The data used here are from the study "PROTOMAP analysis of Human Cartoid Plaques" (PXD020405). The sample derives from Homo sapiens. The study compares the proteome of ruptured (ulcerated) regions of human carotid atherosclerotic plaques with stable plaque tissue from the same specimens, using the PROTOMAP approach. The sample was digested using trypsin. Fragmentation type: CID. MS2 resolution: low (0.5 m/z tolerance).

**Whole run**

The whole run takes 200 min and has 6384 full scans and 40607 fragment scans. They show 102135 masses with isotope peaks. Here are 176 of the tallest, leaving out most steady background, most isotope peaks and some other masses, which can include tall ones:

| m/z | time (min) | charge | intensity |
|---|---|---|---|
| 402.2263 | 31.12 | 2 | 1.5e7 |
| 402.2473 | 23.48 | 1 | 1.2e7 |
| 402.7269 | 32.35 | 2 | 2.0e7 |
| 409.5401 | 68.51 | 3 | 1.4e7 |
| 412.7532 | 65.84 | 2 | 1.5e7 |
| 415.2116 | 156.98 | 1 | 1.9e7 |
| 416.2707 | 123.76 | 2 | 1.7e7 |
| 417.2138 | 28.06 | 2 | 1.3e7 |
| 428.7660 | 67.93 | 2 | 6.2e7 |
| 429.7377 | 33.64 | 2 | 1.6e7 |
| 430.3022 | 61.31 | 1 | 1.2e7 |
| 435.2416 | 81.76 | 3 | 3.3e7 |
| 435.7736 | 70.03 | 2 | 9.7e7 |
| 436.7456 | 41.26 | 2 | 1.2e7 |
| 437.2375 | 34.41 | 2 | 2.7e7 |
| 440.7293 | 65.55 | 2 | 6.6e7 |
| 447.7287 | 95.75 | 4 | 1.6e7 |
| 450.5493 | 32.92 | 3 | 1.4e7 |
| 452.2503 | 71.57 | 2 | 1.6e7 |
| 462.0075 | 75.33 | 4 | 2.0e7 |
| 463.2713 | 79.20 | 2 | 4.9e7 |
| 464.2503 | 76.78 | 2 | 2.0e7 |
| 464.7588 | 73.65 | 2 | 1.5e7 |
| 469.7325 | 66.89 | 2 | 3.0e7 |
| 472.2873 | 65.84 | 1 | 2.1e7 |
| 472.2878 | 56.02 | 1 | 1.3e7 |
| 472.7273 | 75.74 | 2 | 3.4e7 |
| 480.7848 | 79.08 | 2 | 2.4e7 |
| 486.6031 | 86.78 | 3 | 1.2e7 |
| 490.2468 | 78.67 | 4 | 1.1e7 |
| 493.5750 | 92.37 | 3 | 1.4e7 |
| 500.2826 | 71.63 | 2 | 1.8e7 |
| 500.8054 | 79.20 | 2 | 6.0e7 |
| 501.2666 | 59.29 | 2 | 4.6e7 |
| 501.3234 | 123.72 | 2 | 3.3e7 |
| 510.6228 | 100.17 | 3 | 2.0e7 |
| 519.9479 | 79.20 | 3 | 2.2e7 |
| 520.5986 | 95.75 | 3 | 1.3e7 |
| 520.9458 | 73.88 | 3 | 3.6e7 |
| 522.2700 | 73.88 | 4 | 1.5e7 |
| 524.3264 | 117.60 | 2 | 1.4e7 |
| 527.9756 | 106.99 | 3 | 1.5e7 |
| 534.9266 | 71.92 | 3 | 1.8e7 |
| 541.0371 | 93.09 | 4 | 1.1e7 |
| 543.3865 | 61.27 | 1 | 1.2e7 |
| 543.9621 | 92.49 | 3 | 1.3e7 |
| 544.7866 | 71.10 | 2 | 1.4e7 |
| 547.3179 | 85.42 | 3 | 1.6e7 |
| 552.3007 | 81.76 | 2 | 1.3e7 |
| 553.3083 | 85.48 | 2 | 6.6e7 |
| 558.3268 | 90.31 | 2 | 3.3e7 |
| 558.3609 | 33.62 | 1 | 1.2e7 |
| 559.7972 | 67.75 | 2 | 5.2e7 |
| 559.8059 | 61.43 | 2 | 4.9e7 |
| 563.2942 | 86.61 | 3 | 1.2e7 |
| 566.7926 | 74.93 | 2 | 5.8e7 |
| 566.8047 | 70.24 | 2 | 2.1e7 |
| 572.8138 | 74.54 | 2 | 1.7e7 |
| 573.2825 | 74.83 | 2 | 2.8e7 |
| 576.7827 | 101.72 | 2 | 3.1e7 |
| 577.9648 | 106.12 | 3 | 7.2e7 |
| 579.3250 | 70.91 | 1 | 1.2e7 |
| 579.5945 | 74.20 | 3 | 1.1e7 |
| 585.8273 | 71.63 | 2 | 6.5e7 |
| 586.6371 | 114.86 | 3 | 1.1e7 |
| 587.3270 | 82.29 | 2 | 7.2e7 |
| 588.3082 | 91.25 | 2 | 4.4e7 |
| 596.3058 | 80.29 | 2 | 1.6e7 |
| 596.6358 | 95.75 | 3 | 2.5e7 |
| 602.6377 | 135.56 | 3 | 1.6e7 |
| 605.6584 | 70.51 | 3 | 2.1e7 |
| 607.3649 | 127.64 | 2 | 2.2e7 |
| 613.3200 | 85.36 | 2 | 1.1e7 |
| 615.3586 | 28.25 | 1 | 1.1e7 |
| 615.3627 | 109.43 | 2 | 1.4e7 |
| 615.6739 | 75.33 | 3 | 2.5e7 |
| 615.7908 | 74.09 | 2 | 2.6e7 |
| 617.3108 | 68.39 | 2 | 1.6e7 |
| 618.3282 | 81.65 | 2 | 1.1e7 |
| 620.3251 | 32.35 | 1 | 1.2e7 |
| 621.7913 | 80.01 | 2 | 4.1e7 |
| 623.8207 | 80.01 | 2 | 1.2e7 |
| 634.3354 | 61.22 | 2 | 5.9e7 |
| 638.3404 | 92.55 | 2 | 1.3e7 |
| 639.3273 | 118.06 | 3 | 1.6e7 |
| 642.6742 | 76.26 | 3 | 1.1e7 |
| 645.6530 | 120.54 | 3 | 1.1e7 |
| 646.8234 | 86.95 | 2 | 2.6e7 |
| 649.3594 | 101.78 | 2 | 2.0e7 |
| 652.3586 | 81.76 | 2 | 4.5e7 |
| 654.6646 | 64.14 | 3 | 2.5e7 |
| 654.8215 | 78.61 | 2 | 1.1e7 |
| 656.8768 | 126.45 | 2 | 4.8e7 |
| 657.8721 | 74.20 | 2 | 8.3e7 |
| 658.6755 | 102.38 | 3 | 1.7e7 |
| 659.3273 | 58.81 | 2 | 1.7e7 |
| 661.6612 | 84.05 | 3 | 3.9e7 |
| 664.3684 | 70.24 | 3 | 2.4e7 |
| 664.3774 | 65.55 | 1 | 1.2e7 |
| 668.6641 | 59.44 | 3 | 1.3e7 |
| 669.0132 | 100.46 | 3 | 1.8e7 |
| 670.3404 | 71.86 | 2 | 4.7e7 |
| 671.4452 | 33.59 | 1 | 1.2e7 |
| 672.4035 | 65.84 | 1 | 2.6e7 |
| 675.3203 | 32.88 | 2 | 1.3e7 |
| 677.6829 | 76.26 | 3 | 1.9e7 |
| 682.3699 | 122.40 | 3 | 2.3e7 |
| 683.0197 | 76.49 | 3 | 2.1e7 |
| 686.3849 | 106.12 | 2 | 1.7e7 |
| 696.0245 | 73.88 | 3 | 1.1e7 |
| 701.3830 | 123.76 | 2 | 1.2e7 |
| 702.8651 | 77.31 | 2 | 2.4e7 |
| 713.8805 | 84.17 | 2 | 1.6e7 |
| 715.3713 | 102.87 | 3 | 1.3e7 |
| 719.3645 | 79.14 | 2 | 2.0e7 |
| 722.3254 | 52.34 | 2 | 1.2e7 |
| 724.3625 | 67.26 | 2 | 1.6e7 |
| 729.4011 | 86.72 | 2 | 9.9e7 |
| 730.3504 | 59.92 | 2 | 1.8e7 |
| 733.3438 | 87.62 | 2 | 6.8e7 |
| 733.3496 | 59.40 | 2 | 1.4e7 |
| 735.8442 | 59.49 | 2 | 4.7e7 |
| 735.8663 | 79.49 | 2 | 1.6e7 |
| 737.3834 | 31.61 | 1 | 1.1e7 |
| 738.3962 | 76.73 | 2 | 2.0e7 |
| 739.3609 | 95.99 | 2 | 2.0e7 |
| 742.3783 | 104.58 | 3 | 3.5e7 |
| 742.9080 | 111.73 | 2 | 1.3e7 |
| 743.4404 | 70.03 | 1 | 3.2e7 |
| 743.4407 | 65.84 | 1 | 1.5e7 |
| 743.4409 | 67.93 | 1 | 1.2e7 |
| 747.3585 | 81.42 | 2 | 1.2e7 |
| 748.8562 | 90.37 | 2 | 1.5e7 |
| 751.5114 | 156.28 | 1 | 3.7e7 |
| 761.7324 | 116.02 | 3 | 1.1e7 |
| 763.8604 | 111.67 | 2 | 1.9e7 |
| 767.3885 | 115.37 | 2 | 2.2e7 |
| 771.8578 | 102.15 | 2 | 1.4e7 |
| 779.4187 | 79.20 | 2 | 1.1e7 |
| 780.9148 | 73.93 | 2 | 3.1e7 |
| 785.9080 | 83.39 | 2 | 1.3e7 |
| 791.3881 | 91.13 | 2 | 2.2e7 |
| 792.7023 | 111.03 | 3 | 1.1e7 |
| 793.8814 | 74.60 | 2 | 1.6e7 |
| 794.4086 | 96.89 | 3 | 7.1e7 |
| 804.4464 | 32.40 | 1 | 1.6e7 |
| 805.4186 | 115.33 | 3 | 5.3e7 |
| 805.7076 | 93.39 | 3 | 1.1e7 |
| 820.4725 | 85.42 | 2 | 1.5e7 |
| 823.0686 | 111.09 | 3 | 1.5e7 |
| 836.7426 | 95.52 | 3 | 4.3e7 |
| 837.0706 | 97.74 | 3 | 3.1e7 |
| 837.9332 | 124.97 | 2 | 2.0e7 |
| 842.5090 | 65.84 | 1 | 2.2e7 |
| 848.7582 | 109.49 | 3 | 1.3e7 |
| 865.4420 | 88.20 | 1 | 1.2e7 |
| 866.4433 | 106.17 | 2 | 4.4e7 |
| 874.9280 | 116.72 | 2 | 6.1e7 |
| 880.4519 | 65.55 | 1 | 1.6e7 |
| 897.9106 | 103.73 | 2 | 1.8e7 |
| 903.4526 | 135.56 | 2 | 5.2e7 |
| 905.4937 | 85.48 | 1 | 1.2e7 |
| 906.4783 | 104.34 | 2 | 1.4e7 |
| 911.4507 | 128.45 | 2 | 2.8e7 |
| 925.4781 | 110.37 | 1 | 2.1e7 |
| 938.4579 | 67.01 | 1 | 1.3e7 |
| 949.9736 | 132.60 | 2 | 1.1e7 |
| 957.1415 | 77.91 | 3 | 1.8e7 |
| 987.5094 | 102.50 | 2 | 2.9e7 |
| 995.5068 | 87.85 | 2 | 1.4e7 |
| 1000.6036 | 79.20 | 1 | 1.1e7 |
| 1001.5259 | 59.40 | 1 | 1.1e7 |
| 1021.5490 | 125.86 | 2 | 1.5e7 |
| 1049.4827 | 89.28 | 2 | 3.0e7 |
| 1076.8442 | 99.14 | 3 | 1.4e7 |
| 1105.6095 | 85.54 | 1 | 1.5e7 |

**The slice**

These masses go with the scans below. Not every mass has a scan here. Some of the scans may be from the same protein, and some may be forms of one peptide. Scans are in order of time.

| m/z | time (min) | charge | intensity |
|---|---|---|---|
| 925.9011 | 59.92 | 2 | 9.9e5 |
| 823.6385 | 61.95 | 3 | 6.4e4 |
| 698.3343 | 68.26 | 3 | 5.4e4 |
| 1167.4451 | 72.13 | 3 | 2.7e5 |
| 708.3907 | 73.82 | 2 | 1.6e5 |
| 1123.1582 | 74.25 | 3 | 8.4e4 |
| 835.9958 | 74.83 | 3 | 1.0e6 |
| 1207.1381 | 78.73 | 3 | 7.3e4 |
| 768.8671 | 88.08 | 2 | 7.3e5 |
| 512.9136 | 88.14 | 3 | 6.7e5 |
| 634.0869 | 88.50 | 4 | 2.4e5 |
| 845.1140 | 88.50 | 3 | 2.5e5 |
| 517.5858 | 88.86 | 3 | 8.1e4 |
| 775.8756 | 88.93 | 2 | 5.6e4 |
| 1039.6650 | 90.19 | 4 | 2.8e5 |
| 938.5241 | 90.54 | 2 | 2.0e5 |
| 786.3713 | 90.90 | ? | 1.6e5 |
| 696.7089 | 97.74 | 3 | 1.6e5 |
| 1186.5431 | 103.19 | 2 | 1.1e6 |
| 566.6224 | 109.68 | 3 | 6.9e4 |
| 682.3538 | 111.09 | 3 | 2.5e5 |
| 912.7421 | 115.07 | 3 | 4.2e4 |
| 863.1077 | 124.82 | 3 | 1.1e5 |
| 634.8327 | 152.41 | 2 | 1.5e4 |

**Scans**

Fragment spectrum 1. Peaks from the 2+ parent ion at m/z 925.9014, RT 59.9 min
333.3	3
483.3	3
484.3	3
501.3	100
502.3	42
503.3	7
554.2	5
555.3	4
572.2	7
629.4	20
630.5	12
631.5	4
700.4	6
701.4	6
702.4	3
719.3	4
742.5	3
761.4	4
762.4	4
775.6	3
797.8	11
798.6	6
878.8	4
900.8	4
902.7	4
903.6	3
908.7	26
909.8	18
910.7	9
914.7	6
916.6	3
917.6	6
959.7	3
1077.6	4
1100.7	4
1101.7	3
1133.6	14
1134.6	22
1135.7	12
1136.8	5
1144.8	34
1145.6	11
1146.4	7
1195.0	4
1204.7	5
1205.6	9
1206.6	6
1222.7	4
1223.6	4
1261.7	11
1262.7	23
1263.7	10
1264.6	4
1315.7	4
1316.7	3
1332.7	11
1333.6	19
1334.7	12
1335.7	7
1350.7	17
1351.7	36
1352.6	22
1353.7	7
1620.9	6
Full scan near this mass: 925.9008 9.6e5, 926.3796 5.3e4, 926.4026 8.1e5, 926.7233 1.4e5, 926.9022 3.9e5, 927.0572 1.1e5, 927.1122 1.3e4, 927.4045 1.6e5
Candidate sequences:
* EQC[Carbamidomethyl]TAGAGC[Propionamide]C[Carbamidomethyl]LQPATGR | leaning
Fragment annotation: 333.3 (y3); 629.4 (y6); 742.5 (y7); 1133.6 (y10); 1204.7 (y11); 1261.7 (y12); 1332.7 (y13); 797.8 (y15^2); 1350.7 (b12); 483.3 (y5-H2O); 484.3 (y5-NH3); 1315.7 (y13-NH3); 572.2 (b5-H2O); 700.4 (b7-H2O); 701.4 (b7-NH3); 1205.6 (b11-NH3); 1333.6 (b12-NH3); 501.3 (y5 or b4-H2O); 702.4 (b7-NH3+i); 1206.6 (b11-NH3+i); 1316.7 (y13-NH3+i); 1334.7 (b12-NH3+i)

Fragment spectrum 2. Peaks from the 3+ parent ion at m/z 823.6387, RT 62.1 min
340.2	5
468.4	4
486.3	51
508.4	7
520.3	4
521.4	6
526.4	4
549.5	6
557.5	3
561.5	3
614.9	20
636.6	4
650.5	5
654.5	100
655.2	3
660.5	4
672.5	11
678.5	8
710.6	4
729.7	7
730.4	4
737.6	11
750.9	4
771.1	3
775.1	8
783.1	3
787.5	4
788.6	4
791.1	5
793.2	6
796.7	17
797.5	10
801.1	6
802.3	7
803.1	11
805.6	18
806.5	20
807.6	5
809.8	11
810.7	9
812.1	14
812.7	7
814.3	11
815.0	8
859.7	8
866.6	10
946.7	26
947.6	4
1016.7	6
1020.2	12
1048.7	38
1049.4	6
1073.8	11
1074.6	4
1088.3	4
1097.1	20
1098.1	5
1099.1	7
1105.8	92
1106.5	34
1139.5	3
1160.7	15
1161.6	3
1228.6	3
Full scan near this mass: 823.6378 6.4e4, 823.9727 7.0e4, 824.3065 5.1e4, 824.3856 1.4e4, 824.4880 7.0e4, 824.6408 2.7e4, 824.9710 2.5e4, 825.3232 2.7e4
Candidate sequences:
* C[Carbamidomethyl]VNGM[Oxidation]C[Propionamide]VC[Carbamidomethyl]DDGYTGEDC[Carbamidomethyl]RDR | tentative
Fragment annotation: 1228.6 (y10); 614.9 (y10^2); 672.5 (y11^2); 729.7 (y12^2); 809.8 (y13^2); 859.7 (y14^2); 946.7 (y15^2); 1020.2 (y16^2); 1048.7 (y17^2); 1105.8 (y18^2); 737.6 (y18^3)

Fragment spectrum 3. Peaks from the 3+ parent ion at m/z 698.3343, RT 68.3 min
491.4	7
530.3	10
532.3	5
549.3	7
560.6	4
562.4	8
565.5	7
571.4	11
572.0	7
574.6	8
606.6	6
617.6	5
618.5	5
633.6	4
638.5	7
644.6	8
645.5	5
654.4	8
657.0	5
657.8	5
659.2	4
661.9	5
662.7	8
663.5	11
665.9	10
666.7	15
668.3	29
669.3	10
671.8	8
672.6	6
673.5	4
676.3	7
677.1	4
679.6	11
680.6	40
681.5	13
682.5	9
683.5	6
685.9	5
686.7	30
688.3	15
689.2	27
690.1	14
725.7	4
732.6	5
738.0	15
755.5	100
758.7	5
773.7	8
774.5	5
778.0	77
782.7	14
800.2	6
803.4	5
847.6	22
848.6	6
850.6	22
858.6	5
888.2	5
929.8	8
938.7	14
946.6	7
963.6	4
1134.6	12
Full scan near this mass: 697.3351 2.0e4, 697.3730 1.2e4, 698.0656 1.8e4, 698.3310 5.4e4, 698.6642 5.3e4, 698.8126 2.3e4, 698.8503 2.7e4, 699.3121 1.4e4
Candidate sequences:
* C[Carbamidomethyl]REILSVDC[Propionamide]STNNPSQAK | fairly confident
Fragment annotation: 530.3 (y5); 858.6 (b7); 574.6 (b9^2); 782.7 (b13^2); 938.7 (b16^2); 654.4 (b5-H2O)

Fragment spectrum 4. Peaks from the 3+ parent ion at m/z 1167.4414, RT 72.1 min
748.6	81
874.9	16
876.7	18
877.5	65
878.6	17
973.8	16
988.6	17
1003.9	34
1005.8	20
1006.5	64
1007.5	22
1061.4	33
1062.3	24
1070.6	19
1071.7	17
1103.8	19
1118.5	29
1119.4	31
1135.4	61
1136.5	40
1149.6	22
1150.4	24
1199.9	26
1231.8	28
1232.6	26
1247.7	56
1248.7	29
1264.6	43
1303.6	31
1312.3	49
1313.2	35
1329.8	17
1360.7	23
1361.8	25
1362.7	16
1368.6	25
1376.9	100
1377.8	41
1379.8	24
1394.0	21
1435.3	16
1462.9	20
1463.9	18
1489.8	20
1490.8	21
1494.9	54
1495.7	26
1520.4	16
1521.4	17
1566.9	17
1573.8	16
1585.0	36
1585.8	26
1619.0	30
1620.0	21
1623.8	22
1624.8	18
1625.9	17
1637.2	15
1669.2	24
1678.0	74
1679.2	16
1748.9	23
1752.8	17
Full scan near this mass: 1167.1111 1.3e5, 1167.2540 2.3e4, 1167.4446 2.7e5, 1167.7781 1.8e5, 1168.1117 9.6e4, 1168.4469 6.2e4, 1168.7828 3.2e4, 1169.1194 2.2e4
Candidate sequences:
* N[Deamidated]LKTEEEEEEEEEEEEDDEEEEGDDEGQK | leaning
Fragment annotation: 748.6 (y7); 877.5 (y8); 1006.5 (y9); 1264.6 (y11); 1379.8 (y12); 1494.9 (y13); 1623.8 (y14); 1752.8 (y15); 1070.6 (y18^2); 1199.9 (y20^2); 1103.8 (b9); 1361.8 (b11); 1490.8 (b12); 1748.9 (b14); 874.9 (b14^2); 1003.9 (b16^2); 1061.4 (b17^2); 1119.4 (b18^2); 1376.9 (b22^2); 1585.0 (b26^2); 1678.0 (b28^2); 1118.5 (y10-NH3); 1303.6 (b21-H2O^2); 878.6 (y8+i); 1007.5 (y9+i); 1362.7 (b11+i); 1495.7 (y13+i); 1624.8 (y14+i)

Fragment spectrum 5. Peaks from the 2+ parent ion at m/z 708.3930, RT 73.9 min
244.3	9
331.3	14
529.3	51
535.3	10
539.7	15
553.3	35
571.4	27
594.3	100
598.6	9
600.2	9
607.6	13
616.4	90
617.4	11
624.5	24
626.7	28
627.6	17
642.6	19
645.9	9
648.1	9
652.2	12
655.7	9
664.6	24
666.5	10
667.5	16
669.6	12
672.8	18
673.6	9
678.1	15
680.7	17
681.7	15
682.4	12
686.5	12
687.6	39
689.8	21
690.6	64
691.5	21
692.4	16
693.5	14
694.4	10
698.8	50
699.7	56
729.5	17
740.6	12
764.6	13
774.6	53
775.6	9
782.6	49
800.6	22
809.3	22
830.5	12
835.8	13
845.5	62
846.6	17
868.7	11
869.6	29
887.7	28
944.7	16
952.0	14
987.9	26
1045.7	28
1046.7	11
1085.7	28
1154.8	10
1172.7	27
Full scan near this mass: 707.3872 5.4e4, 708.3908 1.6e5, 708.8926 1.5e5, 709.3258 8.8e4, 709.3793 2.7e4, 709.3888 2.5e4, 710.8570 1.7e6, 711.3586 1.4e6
Candidate sequences:
* LQMRISAASSVPR | confident
Fragment annotation: 616.4 (y6); 687.6 (y7); 774.6 (y8); 887.7 (y9); 652.2 (y12^2); 529.3 (b4); 642.6 (b5); 729.5 (b6); 800.6 (b7); 1045.7 (b10); 869.6 (y9-H2O); 624.5 (b5-H2O); 782.6 (b7-H2O); 699.7 (p-H2O^2); 617.4 (y6+i); 775.6 (y8+i); 1046.7 (b10+i)

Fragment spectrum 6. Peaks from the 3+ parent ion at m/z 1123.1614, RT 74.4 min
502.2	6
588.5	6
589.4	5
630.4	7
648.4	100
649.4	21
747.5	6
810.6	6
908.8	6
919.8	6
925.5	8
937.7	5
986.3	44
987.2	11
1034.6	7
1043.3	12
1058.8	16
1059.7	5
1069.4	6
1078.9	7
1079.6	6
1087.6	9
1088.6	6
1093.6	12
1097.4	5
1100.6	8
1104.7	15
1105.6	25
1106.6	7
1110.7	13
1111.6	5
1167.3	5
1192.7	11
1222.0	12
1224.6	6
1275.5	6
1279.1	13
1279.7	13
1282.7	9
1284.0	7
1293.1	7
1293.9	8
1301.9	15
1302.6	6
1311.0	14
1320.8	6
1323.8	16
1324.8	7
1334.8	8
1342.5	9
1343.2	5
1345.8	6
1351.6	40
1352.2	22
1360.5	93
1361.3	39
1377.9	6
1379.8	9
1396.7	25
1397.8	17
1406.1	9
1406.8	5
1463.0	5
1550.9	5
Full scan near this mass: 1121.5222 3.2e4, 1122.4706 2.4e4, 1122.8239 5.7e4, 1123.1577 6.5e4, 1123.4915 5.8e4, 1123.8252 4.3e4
Candidate sequences:
* NAEQNGPVDGQGDN[Deamidated]PGPQAAEQGTDTAVPSDSDK | tentative
* NAEQNGPVDGQGDNPGPQAAEQGTDTAVPSDSDK with an M+1 precursor | doubtful
* NAEQNGPVDGQGDNPGPQ[Deamidated]AAEQGTDTAVPSDSDK | doubtful
* NAEQNGPVDGQ[Deamidated]GDNPGPQAAEQGTDTAVPSDSDK | doubtful
Fragment annotation for the leading candidate: 648.4 (y6); 747.5 (y7); 1192.7 (y12); 1320.8 (y13); 937.7 (y19^2); 986.3 (y20^2); 1222.0 (y25^2); 1279.7 (y26^2); 1377.9 (y28^2); 1406.1 (y29^2); 810.6 (b8); 925.5 (b9); 1110.7 (b11); 1282.7 (b13); 1311.0 (b27^2); 1360.5 (b28^2); 630.4 (y6-H2O); 1093.6 (b11-NH3); 1379.8 (b14-H2O); 1079.6 (b22-H2O^2); 1351.6 (b28-H2O^2); 649.4 (y6+i); 1111.6 (b11+i)

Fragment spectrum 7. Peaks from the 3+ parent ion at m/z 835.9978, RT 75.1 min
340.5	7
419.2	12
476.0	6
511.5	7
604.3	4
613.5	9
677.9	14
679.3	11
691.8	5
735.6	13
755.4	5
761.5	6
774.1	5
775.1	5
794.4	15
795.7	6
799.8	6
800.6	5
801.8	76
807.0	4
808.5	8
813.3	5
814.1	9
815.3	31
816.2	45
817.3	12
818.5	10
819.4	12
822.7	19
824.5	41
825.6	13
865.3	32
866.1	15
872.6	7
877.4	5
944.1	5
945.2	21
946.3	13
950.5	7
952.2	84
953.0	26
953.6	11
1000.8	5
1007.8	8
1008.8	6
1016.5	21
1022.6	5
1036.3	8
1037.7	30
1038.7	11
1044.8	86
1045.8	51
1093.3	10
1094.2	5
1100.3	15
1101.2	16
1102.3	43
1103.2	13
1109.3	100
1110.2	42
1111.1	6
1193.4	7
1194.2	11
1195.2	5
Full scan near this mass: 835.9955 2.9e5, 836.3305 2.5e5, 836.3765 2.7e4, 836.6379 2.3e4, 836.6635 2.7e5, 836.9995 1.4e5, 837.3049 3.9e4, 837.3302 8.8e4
Candidate sequences:
* C[Carbamidomethyl]EEGQC[Propionamide]VC[Carbamidomethyl]DEGFAGVDC[Carbamidomethyl]SEKR | fairly confident
Fragment annotation: 679.3 (y5); 794.4 (y6); 950.5 (y8); 511.5 (y9^2); 613.5 (y11^2); 735.6 (y13^2); 815.3 (y14^2); 865.3 (y15^2); 952.2 (y16^2); 1044.8 (y18^2); 1109.3 (y19^2); 419.2 (b3); 877.4 (b7); 1102.3 (b19^2); 677.9 (y12^2 or y17^3)

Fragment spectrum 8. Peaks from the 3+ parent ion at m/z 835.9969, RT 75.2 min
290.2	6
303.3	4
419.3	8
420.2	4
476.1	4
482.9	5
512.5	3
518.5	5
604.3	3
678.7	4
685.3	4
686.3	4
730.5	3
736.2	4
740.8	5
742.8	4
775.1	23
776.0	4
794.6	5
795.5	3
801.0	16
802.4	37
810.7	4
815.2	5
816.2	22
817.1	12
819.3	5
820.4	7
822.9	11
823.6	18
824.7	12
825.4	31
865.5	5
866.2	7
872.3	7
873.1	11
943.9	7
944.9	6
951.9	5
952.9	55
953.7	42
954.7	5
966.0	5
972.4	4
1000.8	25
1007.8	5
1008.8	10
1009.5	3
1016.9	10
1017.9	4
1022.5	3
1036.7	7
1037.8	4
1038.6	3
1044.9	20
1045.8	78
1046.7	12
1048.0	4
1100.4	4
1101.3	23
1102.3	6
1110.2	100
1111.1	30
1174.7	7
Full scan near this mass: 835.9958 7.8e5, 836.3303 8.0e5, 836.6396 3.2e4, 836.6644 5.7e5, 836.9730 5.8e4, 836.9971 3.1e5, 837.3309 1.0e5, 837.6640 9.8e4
Candidate sequences: unidentified

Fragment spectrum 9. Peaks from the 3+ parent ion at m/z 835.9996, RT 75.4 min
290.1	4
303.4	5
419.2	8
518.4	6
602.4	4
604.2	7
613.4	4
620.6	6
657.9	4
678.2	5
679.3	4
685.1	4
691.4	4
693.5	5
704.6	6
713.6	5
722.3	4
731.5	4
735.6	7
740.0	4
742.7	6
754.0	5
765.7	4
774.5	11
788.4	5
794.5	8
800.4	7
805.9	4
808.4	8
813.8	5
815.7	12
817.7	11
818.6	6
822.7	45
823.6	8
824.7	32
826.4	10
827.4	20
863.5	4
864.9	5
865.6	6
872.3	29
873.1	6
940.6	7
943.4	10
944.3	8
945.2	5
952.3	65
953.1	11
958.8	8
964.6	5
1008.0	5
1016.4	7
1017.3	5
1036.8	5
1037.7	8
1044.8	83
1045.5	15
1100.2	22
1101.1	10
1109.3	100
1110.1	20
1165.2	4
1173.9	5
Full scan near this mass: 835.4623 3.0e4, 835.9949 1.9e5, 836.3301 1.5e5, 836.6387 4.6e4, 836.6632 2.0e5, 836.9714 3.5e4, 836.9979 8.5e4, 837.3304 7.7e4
Candidate sequences: unassigned

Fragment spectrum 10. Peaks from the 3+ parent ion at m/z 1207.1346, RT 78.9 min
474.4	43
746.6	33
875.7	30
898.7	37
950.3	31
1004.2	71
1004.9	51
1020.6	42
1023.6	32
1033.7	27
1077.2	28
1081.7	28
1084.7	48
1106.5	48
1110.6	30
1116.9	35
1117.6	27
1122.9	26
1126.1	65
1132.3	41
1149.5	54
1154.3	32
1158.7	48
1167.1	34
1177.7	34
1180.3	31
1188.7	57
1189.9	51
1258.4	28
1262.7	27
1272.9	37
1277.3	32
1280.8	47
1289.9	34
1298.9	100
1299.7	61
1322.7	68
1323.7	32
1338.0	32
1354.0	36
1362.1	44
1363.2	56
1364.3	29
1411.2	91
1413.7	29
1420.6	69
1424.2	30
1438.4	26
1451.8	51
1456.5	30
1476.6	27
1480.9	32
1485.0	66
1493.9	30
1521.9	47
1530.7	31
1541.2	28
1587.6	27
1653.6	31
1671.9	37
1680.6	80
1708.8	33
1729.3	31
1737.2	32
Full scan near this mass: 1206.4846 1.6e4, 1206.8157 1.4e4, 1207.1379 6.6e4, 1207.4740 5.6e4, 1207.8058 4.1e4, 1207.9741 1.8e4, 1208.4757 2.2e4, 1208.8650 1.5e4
Candidate sequences:
* MQEDEFDQGNQEQEDNSN[Deamidated]AEM[Oxidation]EEENASNVNK | tentative
* MQEDEFDQGNQEQEDN[Deamidated]SNAEM[Oxidation]EEENASNVNK | doubtful
* MQEDEFDQGNQEQ[Deamidated]EDNSNAEM[Oxidation]EEENASNVNK | doubtful
Same sequence; the site is what is uncertain.
Fragment annotation for the leading candidate: 474.4 (y4); 746.6 (y7); 875.7 (y8); 1004.9 (y9); 1280.8 (y11); 1480.9 (y13); 1149.5 (y20^2); 1363.2 (y24^2); 1420.6 (y25^2); 1023.6 (b8); 1322.7 (b11); 1451.8 (b12); 1708.8 (b14); 1680.6 (b29^2); 1737.2 (b30^2); 1262.7 (y11-H2O); 1323.7 (b11+i)

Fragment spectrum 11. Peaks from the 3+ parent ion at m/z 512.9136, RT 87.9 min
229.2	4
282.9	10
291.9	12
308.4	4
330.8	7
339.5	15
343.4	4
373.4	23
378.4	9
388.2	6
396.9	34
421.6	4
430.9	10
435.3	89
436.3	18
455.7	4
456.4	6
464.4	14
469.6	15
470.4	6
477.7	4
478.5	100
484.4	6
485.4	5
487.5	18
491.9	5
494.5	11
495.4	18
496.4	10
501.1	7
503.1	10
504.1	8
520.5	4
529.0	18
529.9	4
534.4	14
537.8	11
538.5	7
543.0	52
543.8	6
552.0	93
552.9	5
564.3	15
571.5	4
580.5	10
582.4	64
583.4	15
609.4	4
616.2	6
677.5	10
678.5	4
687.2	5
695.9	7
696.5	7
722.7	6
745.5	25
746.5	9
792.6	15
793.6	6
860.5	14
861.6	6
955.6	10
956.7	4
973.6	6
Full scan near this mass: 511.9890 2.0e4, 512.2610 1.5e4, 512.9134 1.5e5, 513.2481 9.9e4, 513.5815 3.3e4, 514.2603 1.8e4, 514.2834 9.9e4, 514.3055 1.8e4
Candidate sequences:
* GHQLQLDYFGAC[Carbamidomethyl]K | confident
Fragment annotation: 378.4 (y3); 435.3 (y4); 582.4 (y5); 291.9 (y5^2); 745.5 (y6); 373.4 (y6^2); 860.5 (y7); 430.9 (y7^2); 973.6 (y8); 487.5 (y8^2); 564.3 (b5); 282.9 (b5^2); 677.5 (b6); 339.5 (b6^2); 792.6 (b7); 396.9 (b7^2); 955.6 (b8); 478.5 (b8^2); 580.5 (b10^2); 695.9 (b12^2); 583.4 (y5+i); 678.5 (b6+i); 746.5 (y6+i); 793.6 (b7+i); 861.6 (y7+i); 956.7 (b8+i)

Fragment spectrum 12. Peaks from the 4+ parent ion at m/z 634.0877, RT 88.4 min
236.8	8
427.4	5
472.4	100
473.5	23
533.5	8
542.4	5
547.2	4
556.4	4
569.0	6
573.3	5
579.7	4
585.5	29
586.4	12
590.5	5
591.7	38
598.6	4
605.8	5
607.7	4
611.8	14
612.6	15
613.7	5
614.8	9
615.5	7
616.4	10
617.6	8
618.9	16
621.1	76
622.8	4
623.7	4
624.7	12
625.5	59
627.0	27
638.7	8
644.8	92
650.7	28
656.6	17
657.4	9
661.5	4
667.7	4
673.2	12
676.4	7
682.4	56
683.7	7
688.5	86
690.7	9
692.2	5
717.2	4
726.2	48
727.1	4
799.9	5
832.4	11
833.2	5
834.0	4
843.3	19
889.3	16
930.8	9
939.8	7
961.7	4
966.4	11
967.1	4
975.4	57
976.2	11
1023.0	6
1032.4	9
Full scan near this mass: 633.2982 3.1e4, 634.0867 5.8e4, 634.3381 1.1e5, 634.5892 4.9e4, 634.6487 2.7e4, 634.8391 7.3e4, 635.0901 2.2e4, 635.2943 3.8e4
Candidate sequences:
* LLSDHSKPTAETVAPDNTAIPSLR | fairly confident
Fragment annotation: 472.4 (y4); 236.8 (y4^2); 585.5 (y5); 656.6 (y6); 542.4 (y10^2); 590.5 (b11^2); 690.7 (b13^2); 726.2 (b14^2); 832.4 (b16^2); 889.3 (b17^2); 939.8 (b18^2); 627.0 (b18^3); 975.4 (b19^2); 650.7 (b19^3); 688.5 (b20^3); 930.8 (b18-H2O^2); 473.5 (y4+i); 586.4 (y5+i); 657.4 (y6+i)

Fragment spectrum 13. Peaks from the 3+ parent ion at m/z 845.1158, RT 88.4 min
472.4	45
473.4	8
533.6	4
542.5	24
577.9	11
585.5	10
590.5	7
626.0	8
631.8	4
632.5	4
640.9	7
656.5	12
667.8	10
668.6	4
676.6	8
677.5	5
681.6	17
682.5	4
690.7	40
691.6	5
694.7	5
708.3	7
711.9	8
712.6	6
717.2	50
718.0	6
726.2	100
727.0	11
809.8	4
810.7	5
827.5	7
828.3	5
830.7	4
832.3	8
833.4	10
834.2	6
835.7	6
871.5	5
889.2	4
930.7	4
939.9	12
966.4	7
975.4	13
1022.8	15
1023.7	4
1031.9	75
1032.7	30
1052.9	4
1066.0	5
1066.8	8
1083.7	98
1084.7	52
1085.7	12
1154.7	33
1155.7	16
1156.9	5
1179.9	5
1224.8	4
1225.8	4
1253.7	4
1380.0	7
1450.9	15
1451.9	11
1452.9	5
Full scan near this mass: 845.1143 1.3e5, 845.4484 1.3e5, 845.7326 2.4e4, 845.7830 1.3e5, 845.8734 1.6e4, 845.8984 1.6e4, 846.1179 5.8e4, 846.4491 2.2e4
The same neutral mass as scan 12, in a different charge state and at about the same time. The peaks in common include scan 12's b16^2, b17^2, b18^2, b19^2, y4, y5, y6 and y10^2.
Candidate sequences:
* LLSDHSKPTAETVAPDNTAIPSLR | fairly confident
Fragment annotation: 472.4 (y4); 585.5 (y5); 656.5 (y6); 871.5 (y8); 1083.7 (y10); 542.5 (y10^2); 1154.7 (y11); 577.9 (y11^2); 590.5 (b11^2); 640.9 (b12^2); 690.7 (b13^2); 1450.9 (b14); 726.2 (b14^2); 832.3 (b16^2); 889.2 (b17^2); 939.9 (b18^2); 975.4 (b19^2); 1031.9 (b20^2); 681.6 (b13-H2O^2); 717.2 (b14-H2O^2); 1022.8 (b20-H2O^2); 473.4 (y4+i); 1084.7 (y10+i); 1155.7 (y11+i); 1451.9 (b14+i)

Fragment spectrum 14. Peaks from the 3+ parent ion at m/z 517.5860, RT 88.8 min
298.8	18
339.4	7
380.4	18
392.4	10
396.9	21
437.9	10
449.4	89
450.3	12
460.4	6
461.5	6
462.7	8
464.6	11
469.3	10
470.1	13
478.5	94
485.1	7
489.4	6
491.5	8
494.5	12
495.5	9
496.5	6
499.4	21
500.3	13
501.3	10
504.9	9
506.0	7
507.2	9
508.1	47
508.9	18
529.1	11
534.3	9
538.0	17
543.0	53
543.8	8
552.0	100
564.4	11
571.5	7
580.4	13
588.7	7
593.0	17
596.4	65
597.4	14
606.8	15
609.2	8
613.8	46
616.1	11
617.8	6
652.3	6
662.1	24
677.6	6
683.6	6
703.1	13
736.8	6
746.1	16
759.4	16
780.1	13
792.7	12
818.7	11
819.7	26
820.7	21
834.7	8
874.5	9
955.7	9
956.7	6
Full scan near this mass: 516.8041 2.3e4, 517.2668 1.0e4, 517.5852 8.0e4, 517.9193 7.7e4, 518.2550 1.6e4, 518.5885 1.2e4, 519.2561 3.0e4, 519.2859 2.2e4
Compared with scan 11, this peptide measures about 14.02 Da heavier. The peaks in common include that scan's b5, b6, b6^2, b7^2, b8, b8^2 and b10^2. Moved by the same mass, divided by the ion's charge: scan 11's b12^2 to 703.1, y3 to 392.4, y4 to 449.4, y5 to 596.4, y5^2 to 298.8.
Candidate sequences:
* GHQLQLDYFGAC[Propionamide]K | fairly confident
Fragment annotation: 392.4 (y3); 449.4 (y4); 596.4 (y5); 298.8 (y5^2); 759.4 (y6); 380.4 (y6^2); 874.5 (y7); 437.9 (y7^2); 494.5 (y8^2); 564.4 (b5); 677.6 (b6); 339.4 (b6^2); 396.9 (b7^2); 955.7 (b8); 478.5 (b8^2); 552.0 (b9^2); 580.4 (b10^2); 616.1 (b11^2); 703.1 (b12^2); 543.0 (b9-H2O^2); 571.5 (b10-H2O^2); 450.3 (y4+i); 597.4 (y5+i); 956.7 (b8+i)

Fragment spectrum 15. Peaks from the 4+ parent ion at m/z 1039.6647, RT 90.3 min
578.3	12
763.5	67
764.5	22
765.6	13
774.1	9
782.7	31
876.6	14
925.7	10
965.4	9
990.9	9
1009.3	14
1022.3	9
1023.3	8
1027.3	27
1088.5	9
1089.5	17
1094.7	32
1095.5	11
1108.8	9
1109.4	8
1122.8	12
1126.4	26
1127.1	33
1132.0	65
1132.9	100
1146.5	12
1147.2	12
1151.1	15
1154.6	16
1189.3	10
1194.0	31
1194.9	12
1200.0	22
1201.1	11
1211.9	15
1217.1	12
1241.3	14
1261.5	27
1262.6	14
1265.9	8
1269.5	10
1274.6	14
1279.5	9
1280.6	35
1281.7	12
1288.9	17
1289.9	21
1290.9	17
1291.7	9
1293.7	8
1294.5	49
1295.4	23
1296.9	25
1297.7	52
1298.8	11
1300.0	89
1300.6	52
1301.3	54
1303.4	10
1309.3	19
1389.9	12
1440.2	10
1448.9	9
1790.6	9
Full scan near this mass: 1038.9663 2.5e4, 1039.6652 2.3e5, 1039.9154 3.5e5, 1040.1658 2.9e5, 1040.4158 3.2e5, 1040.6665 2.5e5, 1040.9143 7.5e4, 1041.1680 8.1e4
Candidate sequences:
* C[Carbamidomethyl]VDGQC[Carbamidomethyl]IC[Carbamidomethyl]HEGFTGLDC[Propionamide]GQHSC[Carbamidomethyl]PSDC[Carbamidomethyl]NNLGQC[Carbamidomethyl]VSGR | tentative
Fragment annotation: 578.3 (y5); 763.5 (y7); 876.6 (y8); 1211.9 (y21^2); 1108.8 (y29^3); 1146.5 (y30^3); 1261.5 (y33^3); 1300.0 (y34^3); 925.7 (b16^2); 1217.1 (b21^2); 1132.0 (b29^3); 1440.2 (y26-H2O^2); 1296.9 (y23^2 or b22^2); 764.5 (y7+i)

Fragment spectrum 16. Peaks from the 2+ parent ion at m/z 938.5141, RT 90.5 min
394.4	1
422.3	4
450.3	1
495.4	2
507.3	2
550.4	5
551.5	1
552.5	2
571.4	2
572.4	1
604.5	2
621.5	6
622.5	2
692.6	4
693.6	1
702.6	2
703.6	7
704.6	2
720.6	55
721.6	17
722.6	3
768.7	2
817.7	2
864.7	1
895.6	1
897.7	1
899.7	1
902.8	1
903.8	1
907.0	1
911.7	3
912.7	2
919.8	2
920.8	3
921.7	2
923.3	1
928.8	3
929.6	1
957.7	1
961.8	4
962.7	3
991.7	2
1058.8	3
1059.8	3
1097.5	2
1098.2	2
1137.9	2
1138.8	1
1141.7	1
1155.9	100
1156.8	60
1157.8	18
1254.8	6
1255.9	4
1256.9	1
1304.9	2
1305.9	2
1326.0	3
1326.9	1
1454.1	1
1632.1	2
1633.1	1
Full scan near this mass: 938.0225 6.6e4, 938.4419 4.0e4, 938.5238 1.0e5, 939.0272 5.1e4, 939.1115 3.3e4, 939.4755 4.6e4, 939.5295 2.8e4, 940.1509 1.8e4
Candidate sequences:
* PAGPVQAVPPPPPVPTEPK with an M+1 precursor | tentative
* PAGPVQ[Deamidated]AVPPPPPVPTEPK | doubtful
The 1 Da shift has two readings: isotope or deamidation.
Fragment annotation for the leading candidate: 571.4 (y5); 961.8 (y9); 1058.8 (y10); 1155.9 (y11); 1254.8 (y12); 1326.0 (y13); 422.3 (b5); 550.4 (b6); 621.5 (b7); 720.6 (b8); 817.7 (b9); 1304.9 (b14); 703.6 (b8-NH3); 692.6 (a8); 551.5 (b6+i); 572.4 (y5+i); 622.5 (b7+i); 704.6 (b8-NH3+i); 721.6 (b8+i); 962.7 (y9+i); 1059.8 (y10+i); 1156.8 (y11+i); 1255.9 (y12+i); 1305.9 (b14+i); 1326.9 (y13+i)

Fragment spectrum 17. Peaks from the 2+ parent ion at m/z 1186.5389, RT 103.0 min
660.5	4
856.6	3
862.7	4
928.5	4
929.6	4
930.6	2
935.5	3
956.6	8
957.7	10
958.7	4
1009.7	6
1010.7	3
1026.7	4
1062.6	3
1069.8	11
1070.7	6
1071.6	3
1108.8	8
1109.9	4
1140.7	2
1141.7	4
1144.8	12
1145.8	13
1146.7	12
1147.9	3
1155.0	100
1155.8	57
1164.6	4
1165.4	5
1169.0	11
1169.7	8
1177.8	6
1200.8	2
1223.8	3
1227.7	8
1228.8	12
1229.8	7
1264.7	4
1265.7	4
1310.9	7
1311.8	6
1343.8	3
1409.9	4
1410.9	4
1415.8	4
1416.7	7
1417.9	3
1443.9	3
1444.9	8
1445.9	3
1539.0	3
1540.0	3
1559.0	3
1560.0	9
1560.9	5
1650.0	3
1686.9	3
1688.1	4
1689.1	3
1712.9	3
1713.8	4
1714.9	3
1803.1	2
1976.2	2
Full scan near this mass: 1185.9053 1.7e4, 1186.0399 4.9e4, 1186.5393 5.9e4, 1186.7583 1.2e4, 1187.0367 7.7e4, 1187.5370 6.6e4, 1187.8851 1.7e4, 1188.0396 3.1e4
Candidate sequences:
* SFSTFDKDTDSAITN[Deamidated]C[Carbamidomethyl]ALSYK | leaning
Fragment annotation: 856.6 (y7); 957.7 (y8); 1070.7 (y9); 1141.7 (y10); 1228.8 (y11); 1343.8 (y12); 1444.9 (y13); 1560.0 (y14); 1688.1 (y15); 1803.1 (y16); 1069.8 (y19^2); 928.5 (b8); 1144.8 (b10); 1415.8 (b13); 1177.8 (p-H2O^2); 958.7 (y8+i); 1071.6 (y9+i); 1229.8 (y11+i); 1445.9 (y13+i); 1560.9 (y14+i); 1689.1 (y15+i)

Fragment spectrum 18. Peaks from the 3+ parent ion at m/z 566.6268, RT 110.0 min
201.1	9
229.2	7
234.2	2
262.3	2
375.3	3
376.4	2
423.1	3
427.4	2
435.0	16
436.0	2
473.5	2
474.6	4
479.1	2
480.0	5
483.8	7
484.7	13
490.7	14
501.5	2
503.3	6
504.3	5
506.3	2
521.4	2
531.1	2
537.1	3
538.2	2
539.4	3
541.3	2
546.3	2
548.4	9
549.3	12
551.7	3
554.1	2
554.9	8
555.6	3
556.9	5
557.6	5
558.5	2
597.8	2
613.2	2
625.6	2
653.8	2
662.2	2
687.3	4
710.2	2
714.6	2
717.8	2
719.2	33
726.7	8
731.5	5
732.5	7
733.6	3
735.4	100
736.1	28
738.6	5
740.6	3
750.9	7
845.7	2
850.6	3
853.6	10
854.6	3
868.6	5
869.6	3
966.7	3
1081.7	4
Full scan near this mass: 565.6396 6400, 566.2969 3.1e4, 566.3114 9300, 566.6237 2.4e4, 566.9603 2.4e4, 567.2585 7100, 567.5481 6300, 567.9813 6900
Candidate sequences:
* DLPPDTTLLDLQNN[Deamidated]K | tentative
* DLPPDTTLLDLQN[Deamidated]NK | doubtful
* DLPPDTTLLDLQ[Deamidated]NNK | doubtful
Same sequence; the site is what is uncertain.
Fragment annotation for the leading candidate: 262.3 (y2); 732.5 (y6); 845.7 (y7); 480.0 (y8^2); 735.4 (y13^2); 229.2 (b2); 740.6 (b7); 853.6 (b8); 966.7 (b9); 1081.7 (b10); 719.2 (b13^2); 726.7 (y13-H2O^2); 201.1 (a2); 733.6 (y6+i); 854.6 (b8+i)

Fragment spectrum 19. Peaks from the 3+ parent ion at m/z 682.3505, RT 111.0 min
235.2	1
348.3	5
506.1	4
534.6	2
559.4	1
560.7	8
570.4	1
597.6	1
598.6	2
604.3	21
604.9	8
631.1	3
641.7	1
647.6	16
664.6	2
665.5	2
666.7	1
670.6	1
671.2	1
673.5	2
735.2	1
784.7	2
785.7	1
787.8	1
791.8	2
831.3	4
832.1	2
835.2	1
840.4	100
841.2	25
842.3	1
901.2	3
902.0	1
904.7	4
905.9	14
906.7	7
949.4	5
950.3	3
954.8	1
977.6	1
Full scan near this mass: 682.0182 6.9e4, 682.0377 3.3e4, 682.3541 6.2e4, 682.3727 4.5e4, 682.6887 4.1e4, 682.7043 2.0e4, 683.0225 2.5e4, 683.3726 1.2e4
Candidate sequences: no reliable match

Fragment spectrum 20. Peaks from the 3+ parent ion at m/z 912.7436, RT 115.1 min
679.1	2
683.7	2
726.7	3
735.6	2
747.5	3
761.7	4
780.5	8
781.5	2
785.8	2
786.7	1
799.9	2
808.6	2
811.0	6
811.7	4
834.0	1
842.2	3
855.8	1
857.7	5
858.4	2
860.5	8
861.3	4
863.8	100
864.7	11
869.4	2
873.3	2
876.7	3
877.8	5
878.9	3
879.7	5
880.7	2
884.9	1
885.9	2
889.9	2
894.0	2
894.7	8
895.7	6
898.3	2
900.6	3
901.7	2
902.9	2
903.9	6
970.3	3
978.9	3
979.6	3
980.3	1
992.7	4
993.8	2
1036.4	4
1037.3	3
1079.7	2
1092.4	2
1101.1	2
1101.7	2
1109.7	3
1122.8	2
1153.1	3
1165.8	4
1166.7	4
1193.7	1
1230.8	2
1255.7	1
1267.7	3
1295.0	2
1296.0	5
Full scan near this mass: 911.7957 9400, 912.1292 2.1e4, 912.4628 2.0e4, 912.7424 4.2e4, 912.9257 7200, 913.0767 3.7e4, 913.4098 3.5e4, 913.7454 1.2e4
Candidate sequences:
* ADVQAHGEGQEFSITC[Propionamide]LVDEEEMK | fairly confident
Fragment annotation: 780.5 (y6); 879.7 (y7); 992.7 (y8); 1166.7 (y9); 1267.7 (y10); 808.6 (b8); 863.8 (y14-H2O^2 or b16-H2O^2); 781.5 (y6+i); 880.7 (y7+i); 993.8 (y8+i)

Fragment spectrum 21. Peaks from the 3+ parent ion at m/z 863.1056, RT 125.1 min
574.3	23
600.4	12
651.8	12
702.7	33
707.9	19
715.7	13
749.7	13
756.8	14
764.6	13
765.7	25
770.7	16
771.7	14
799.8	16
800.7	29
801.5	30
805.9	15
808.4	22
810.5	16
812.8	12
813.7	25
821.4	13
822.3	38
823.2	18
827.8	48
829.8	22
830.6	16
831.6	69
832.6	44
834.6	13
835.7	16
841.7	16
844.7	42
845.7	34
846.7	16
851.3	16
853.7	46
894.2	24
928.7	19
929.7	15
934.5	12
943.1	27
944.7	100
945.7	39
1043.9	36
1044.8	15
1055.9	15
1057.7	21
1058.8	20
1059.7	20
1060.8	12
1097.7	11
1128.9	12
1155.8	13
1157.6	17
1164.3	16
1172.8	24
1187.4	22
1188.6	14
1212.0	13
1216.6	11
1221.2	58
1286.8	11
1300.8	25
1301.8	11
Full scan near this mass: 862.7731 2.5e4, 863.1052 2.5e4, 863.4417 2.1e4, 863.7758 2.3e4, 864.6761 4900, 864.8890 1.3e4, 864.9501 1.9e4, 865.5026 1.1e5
Candidate sequences:
* VNKEESLQMQVQ[Deamidated]DILEQNEALK | doubtful
* VNKEESLQ[Deamidated]MQVQDILEQNEALK | doubtful
* VNKEESLQMQ[Deamidated]VQDILEQNEALK | doubtful
* VN[Deamidated]KEESLQMQVQDILEQNEALK | doubtful
Same sequence; the site is what is uncertain.
Fragment annotation for the leading candidate: 574.3 (y5); 702.7 (y6); 831.6 (y7); 944.7 (y8); 1057.7 (y9); 1172.8 (y10); 651.8 (y11^2); 600.4 (b5); 800.7 (b7); 928.7 (b8); 1286.8 (b11); 1221.2 (b21^2); 830.6 (y14^2 or y21^3); 1155.8 (y10-NH3 or b20-H2O^2); 832.6 (y7+i); 945.7 (y8+i)

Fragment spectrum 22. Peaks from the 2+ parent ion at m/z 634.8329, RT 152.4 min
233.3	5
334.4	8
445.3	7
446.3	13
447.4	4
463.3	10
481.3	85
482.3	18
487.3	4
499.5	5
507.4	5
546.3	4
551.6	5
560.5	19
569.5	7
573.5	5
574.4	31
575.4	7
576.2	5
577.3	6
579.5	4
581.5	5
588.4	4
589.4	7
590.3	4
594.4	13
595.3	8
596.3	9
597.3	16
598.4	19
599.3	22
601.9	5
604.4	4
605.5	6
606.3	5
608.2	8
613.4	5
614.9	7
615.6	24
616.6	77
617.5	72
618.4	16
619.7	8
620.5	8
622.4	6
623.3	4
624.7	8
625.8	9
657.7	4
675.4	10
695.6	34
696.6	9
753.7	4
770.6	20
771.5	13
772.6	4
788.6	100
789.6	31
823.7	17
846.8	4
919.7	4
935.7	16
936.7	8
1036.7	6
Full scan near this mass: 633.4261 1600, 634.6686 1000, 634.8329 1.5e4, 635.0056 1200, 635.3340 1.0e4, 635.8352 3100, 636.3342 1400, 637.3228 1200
Candidate sequences:
* SNMIQTIFTTI | confident
Fragment annotation: 233.3 (y2); 334.4 (y3); 481.3 (y4); 594.4 (y5); 695.6 (y6); 823.7 (y7); 446.3 (b4); 574.4 (b5); 675.4 (b6); 788.6 (b7); 935.7 (b8); 1036.7 (b9); 463.3 (y4-H2O); 919.7 (y8-NH3); 770.6 (b7-H2O); 625.8 (p-H2O^2); 447.4 (b4+i); 482.3 (y4+i); 575.4 (b5+i); 696.6 (y6+i); 789.6 (b7+i)

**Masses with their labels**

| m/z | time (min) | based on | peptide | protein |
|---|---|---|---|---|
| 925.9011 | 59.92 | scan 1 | EQC[Carbamidomethyl]TAGAGC[Propionamide]C[Carbamidomethyl]LQPATGR (uncertain) | TNC, if the peptide is right |
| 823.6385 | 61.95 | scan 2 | C[Carbamidomethyl]VNGM[Oxidation]C[Propionamide]VC[Carbamidomethyl]DDGYTGEDC[Carbamidomethyl]RDR (only a guess) | TNC, if the peptide is right |
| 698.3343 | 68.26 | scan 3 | C[Carbamidomethyl]REILSVDC[Propionamide]STNNPSQAK | CLU |
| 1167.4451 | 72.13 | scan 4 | N[Deamidated]LKTEEEEEEEEEEEEDDEEEEGDDEGQK (uncertain) | ACIN1, if the peptide is right |
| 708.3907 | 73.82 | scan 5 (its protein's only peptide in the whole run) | LQMRISAASSVPR | SH3GL3 (rests on one peptide) |
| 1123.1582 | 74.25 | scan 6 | NAEQNGPVDGQGDN[Deamidated]PGPQAAEQGTDTAVPSDSDK (only a guess) | HSPA4, if the peptide is right |
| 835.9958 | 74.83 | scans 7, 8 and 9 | C[Carbamidomethyl]EEGQC[Propionamide]VC[Carbamidomethyl]DEGFAGVDC[Carbamidomethyl]SEKR | TNC |
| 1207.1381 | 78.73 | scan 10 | MQEDEFDQGNQEQEDNSN[Deamidated]AEM[Oxidation]EEENASNVNK (site uncertain) | SPARCL1 |
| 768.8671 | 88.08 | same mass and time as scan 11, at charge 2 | GHQLQLDYFGAC[Carbamidomethyl]K | SPARCL1 |
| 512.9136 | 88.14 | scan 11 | GHQLQLDYFGAC[Carbamidomethyl]K | SPARCL1 |
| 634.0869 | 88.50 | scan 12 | LLSDHSKPTAETVAPDNTAIPSLR | SPARCL1 |
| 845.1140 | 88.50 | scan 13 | LLSDHSKPTAETVAPDNTAIPSLR | SPARCL1 |
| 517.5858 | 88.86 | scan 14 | GHQLQLDYFGAC[Propionamide]K | SPARCL1 |
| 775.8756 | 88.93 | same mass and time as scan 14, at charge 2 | GHQLQLDYFGAC[Propionamide]K | SPARCL1 |
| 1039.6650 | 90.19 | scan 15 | C[Carbamidomethyl]VDGQC[Carbamidomethyl]IC[Carbamidomethyl]HEGFTGLDC[Propionamide]GQHSC[Carbamidomethyl]PSDC[Carbamidomethyl]NNLGQC[Carbamidomethyl]VSGR (only a guess) | TNC, if the peptide is right |
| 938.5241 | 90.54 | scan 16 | PAGPVQAVPPPPPVPTEPK with an M+1 precursor (uncertain) | SF3A1, if the peptide is right |
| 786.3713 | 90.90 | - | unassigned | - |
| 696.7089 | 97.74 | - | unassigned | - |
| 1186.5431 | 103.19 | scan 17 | SFSTFDKDTDSAITN[Deamidated]C[Carbamidomethyl]ALSYK (uncertain) | TNC, if the peptide is right |
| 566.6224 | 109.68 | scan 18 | DLPPDTTLLDLQNN[Deamidated]K (site uncertain) | DCN |
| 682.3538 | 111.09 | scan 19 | unassigned | - |
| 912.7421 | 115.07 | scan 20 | ADVQAHGEGQEFSITC[Propionamide]LVDEEEMK | ITIH1 |
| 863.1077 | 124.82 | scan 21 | VNKEESLQMQVQ[Deamidated]DILEQNEALK (only a guess) | KTN1, if the peptide is right |
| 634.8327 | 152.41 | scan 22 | SNMIQTIFTTI | TNC |

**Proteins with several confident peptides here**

- Scans 7 and 22: 2 peptides of Tenascin (TNC, P24821). These scans cover residues 356-376 and 1964-1974 of its 2201 residues. Scans 1, 2, 15 and 17 may belong here too.
- Scans 10, 11, 12, 13 and 14: 3 peptides of SPARC-like protein 1 (SPARCL1, Q14515). These scans cover residues 23-46, 256-286 and 498-510 of its 664 residues.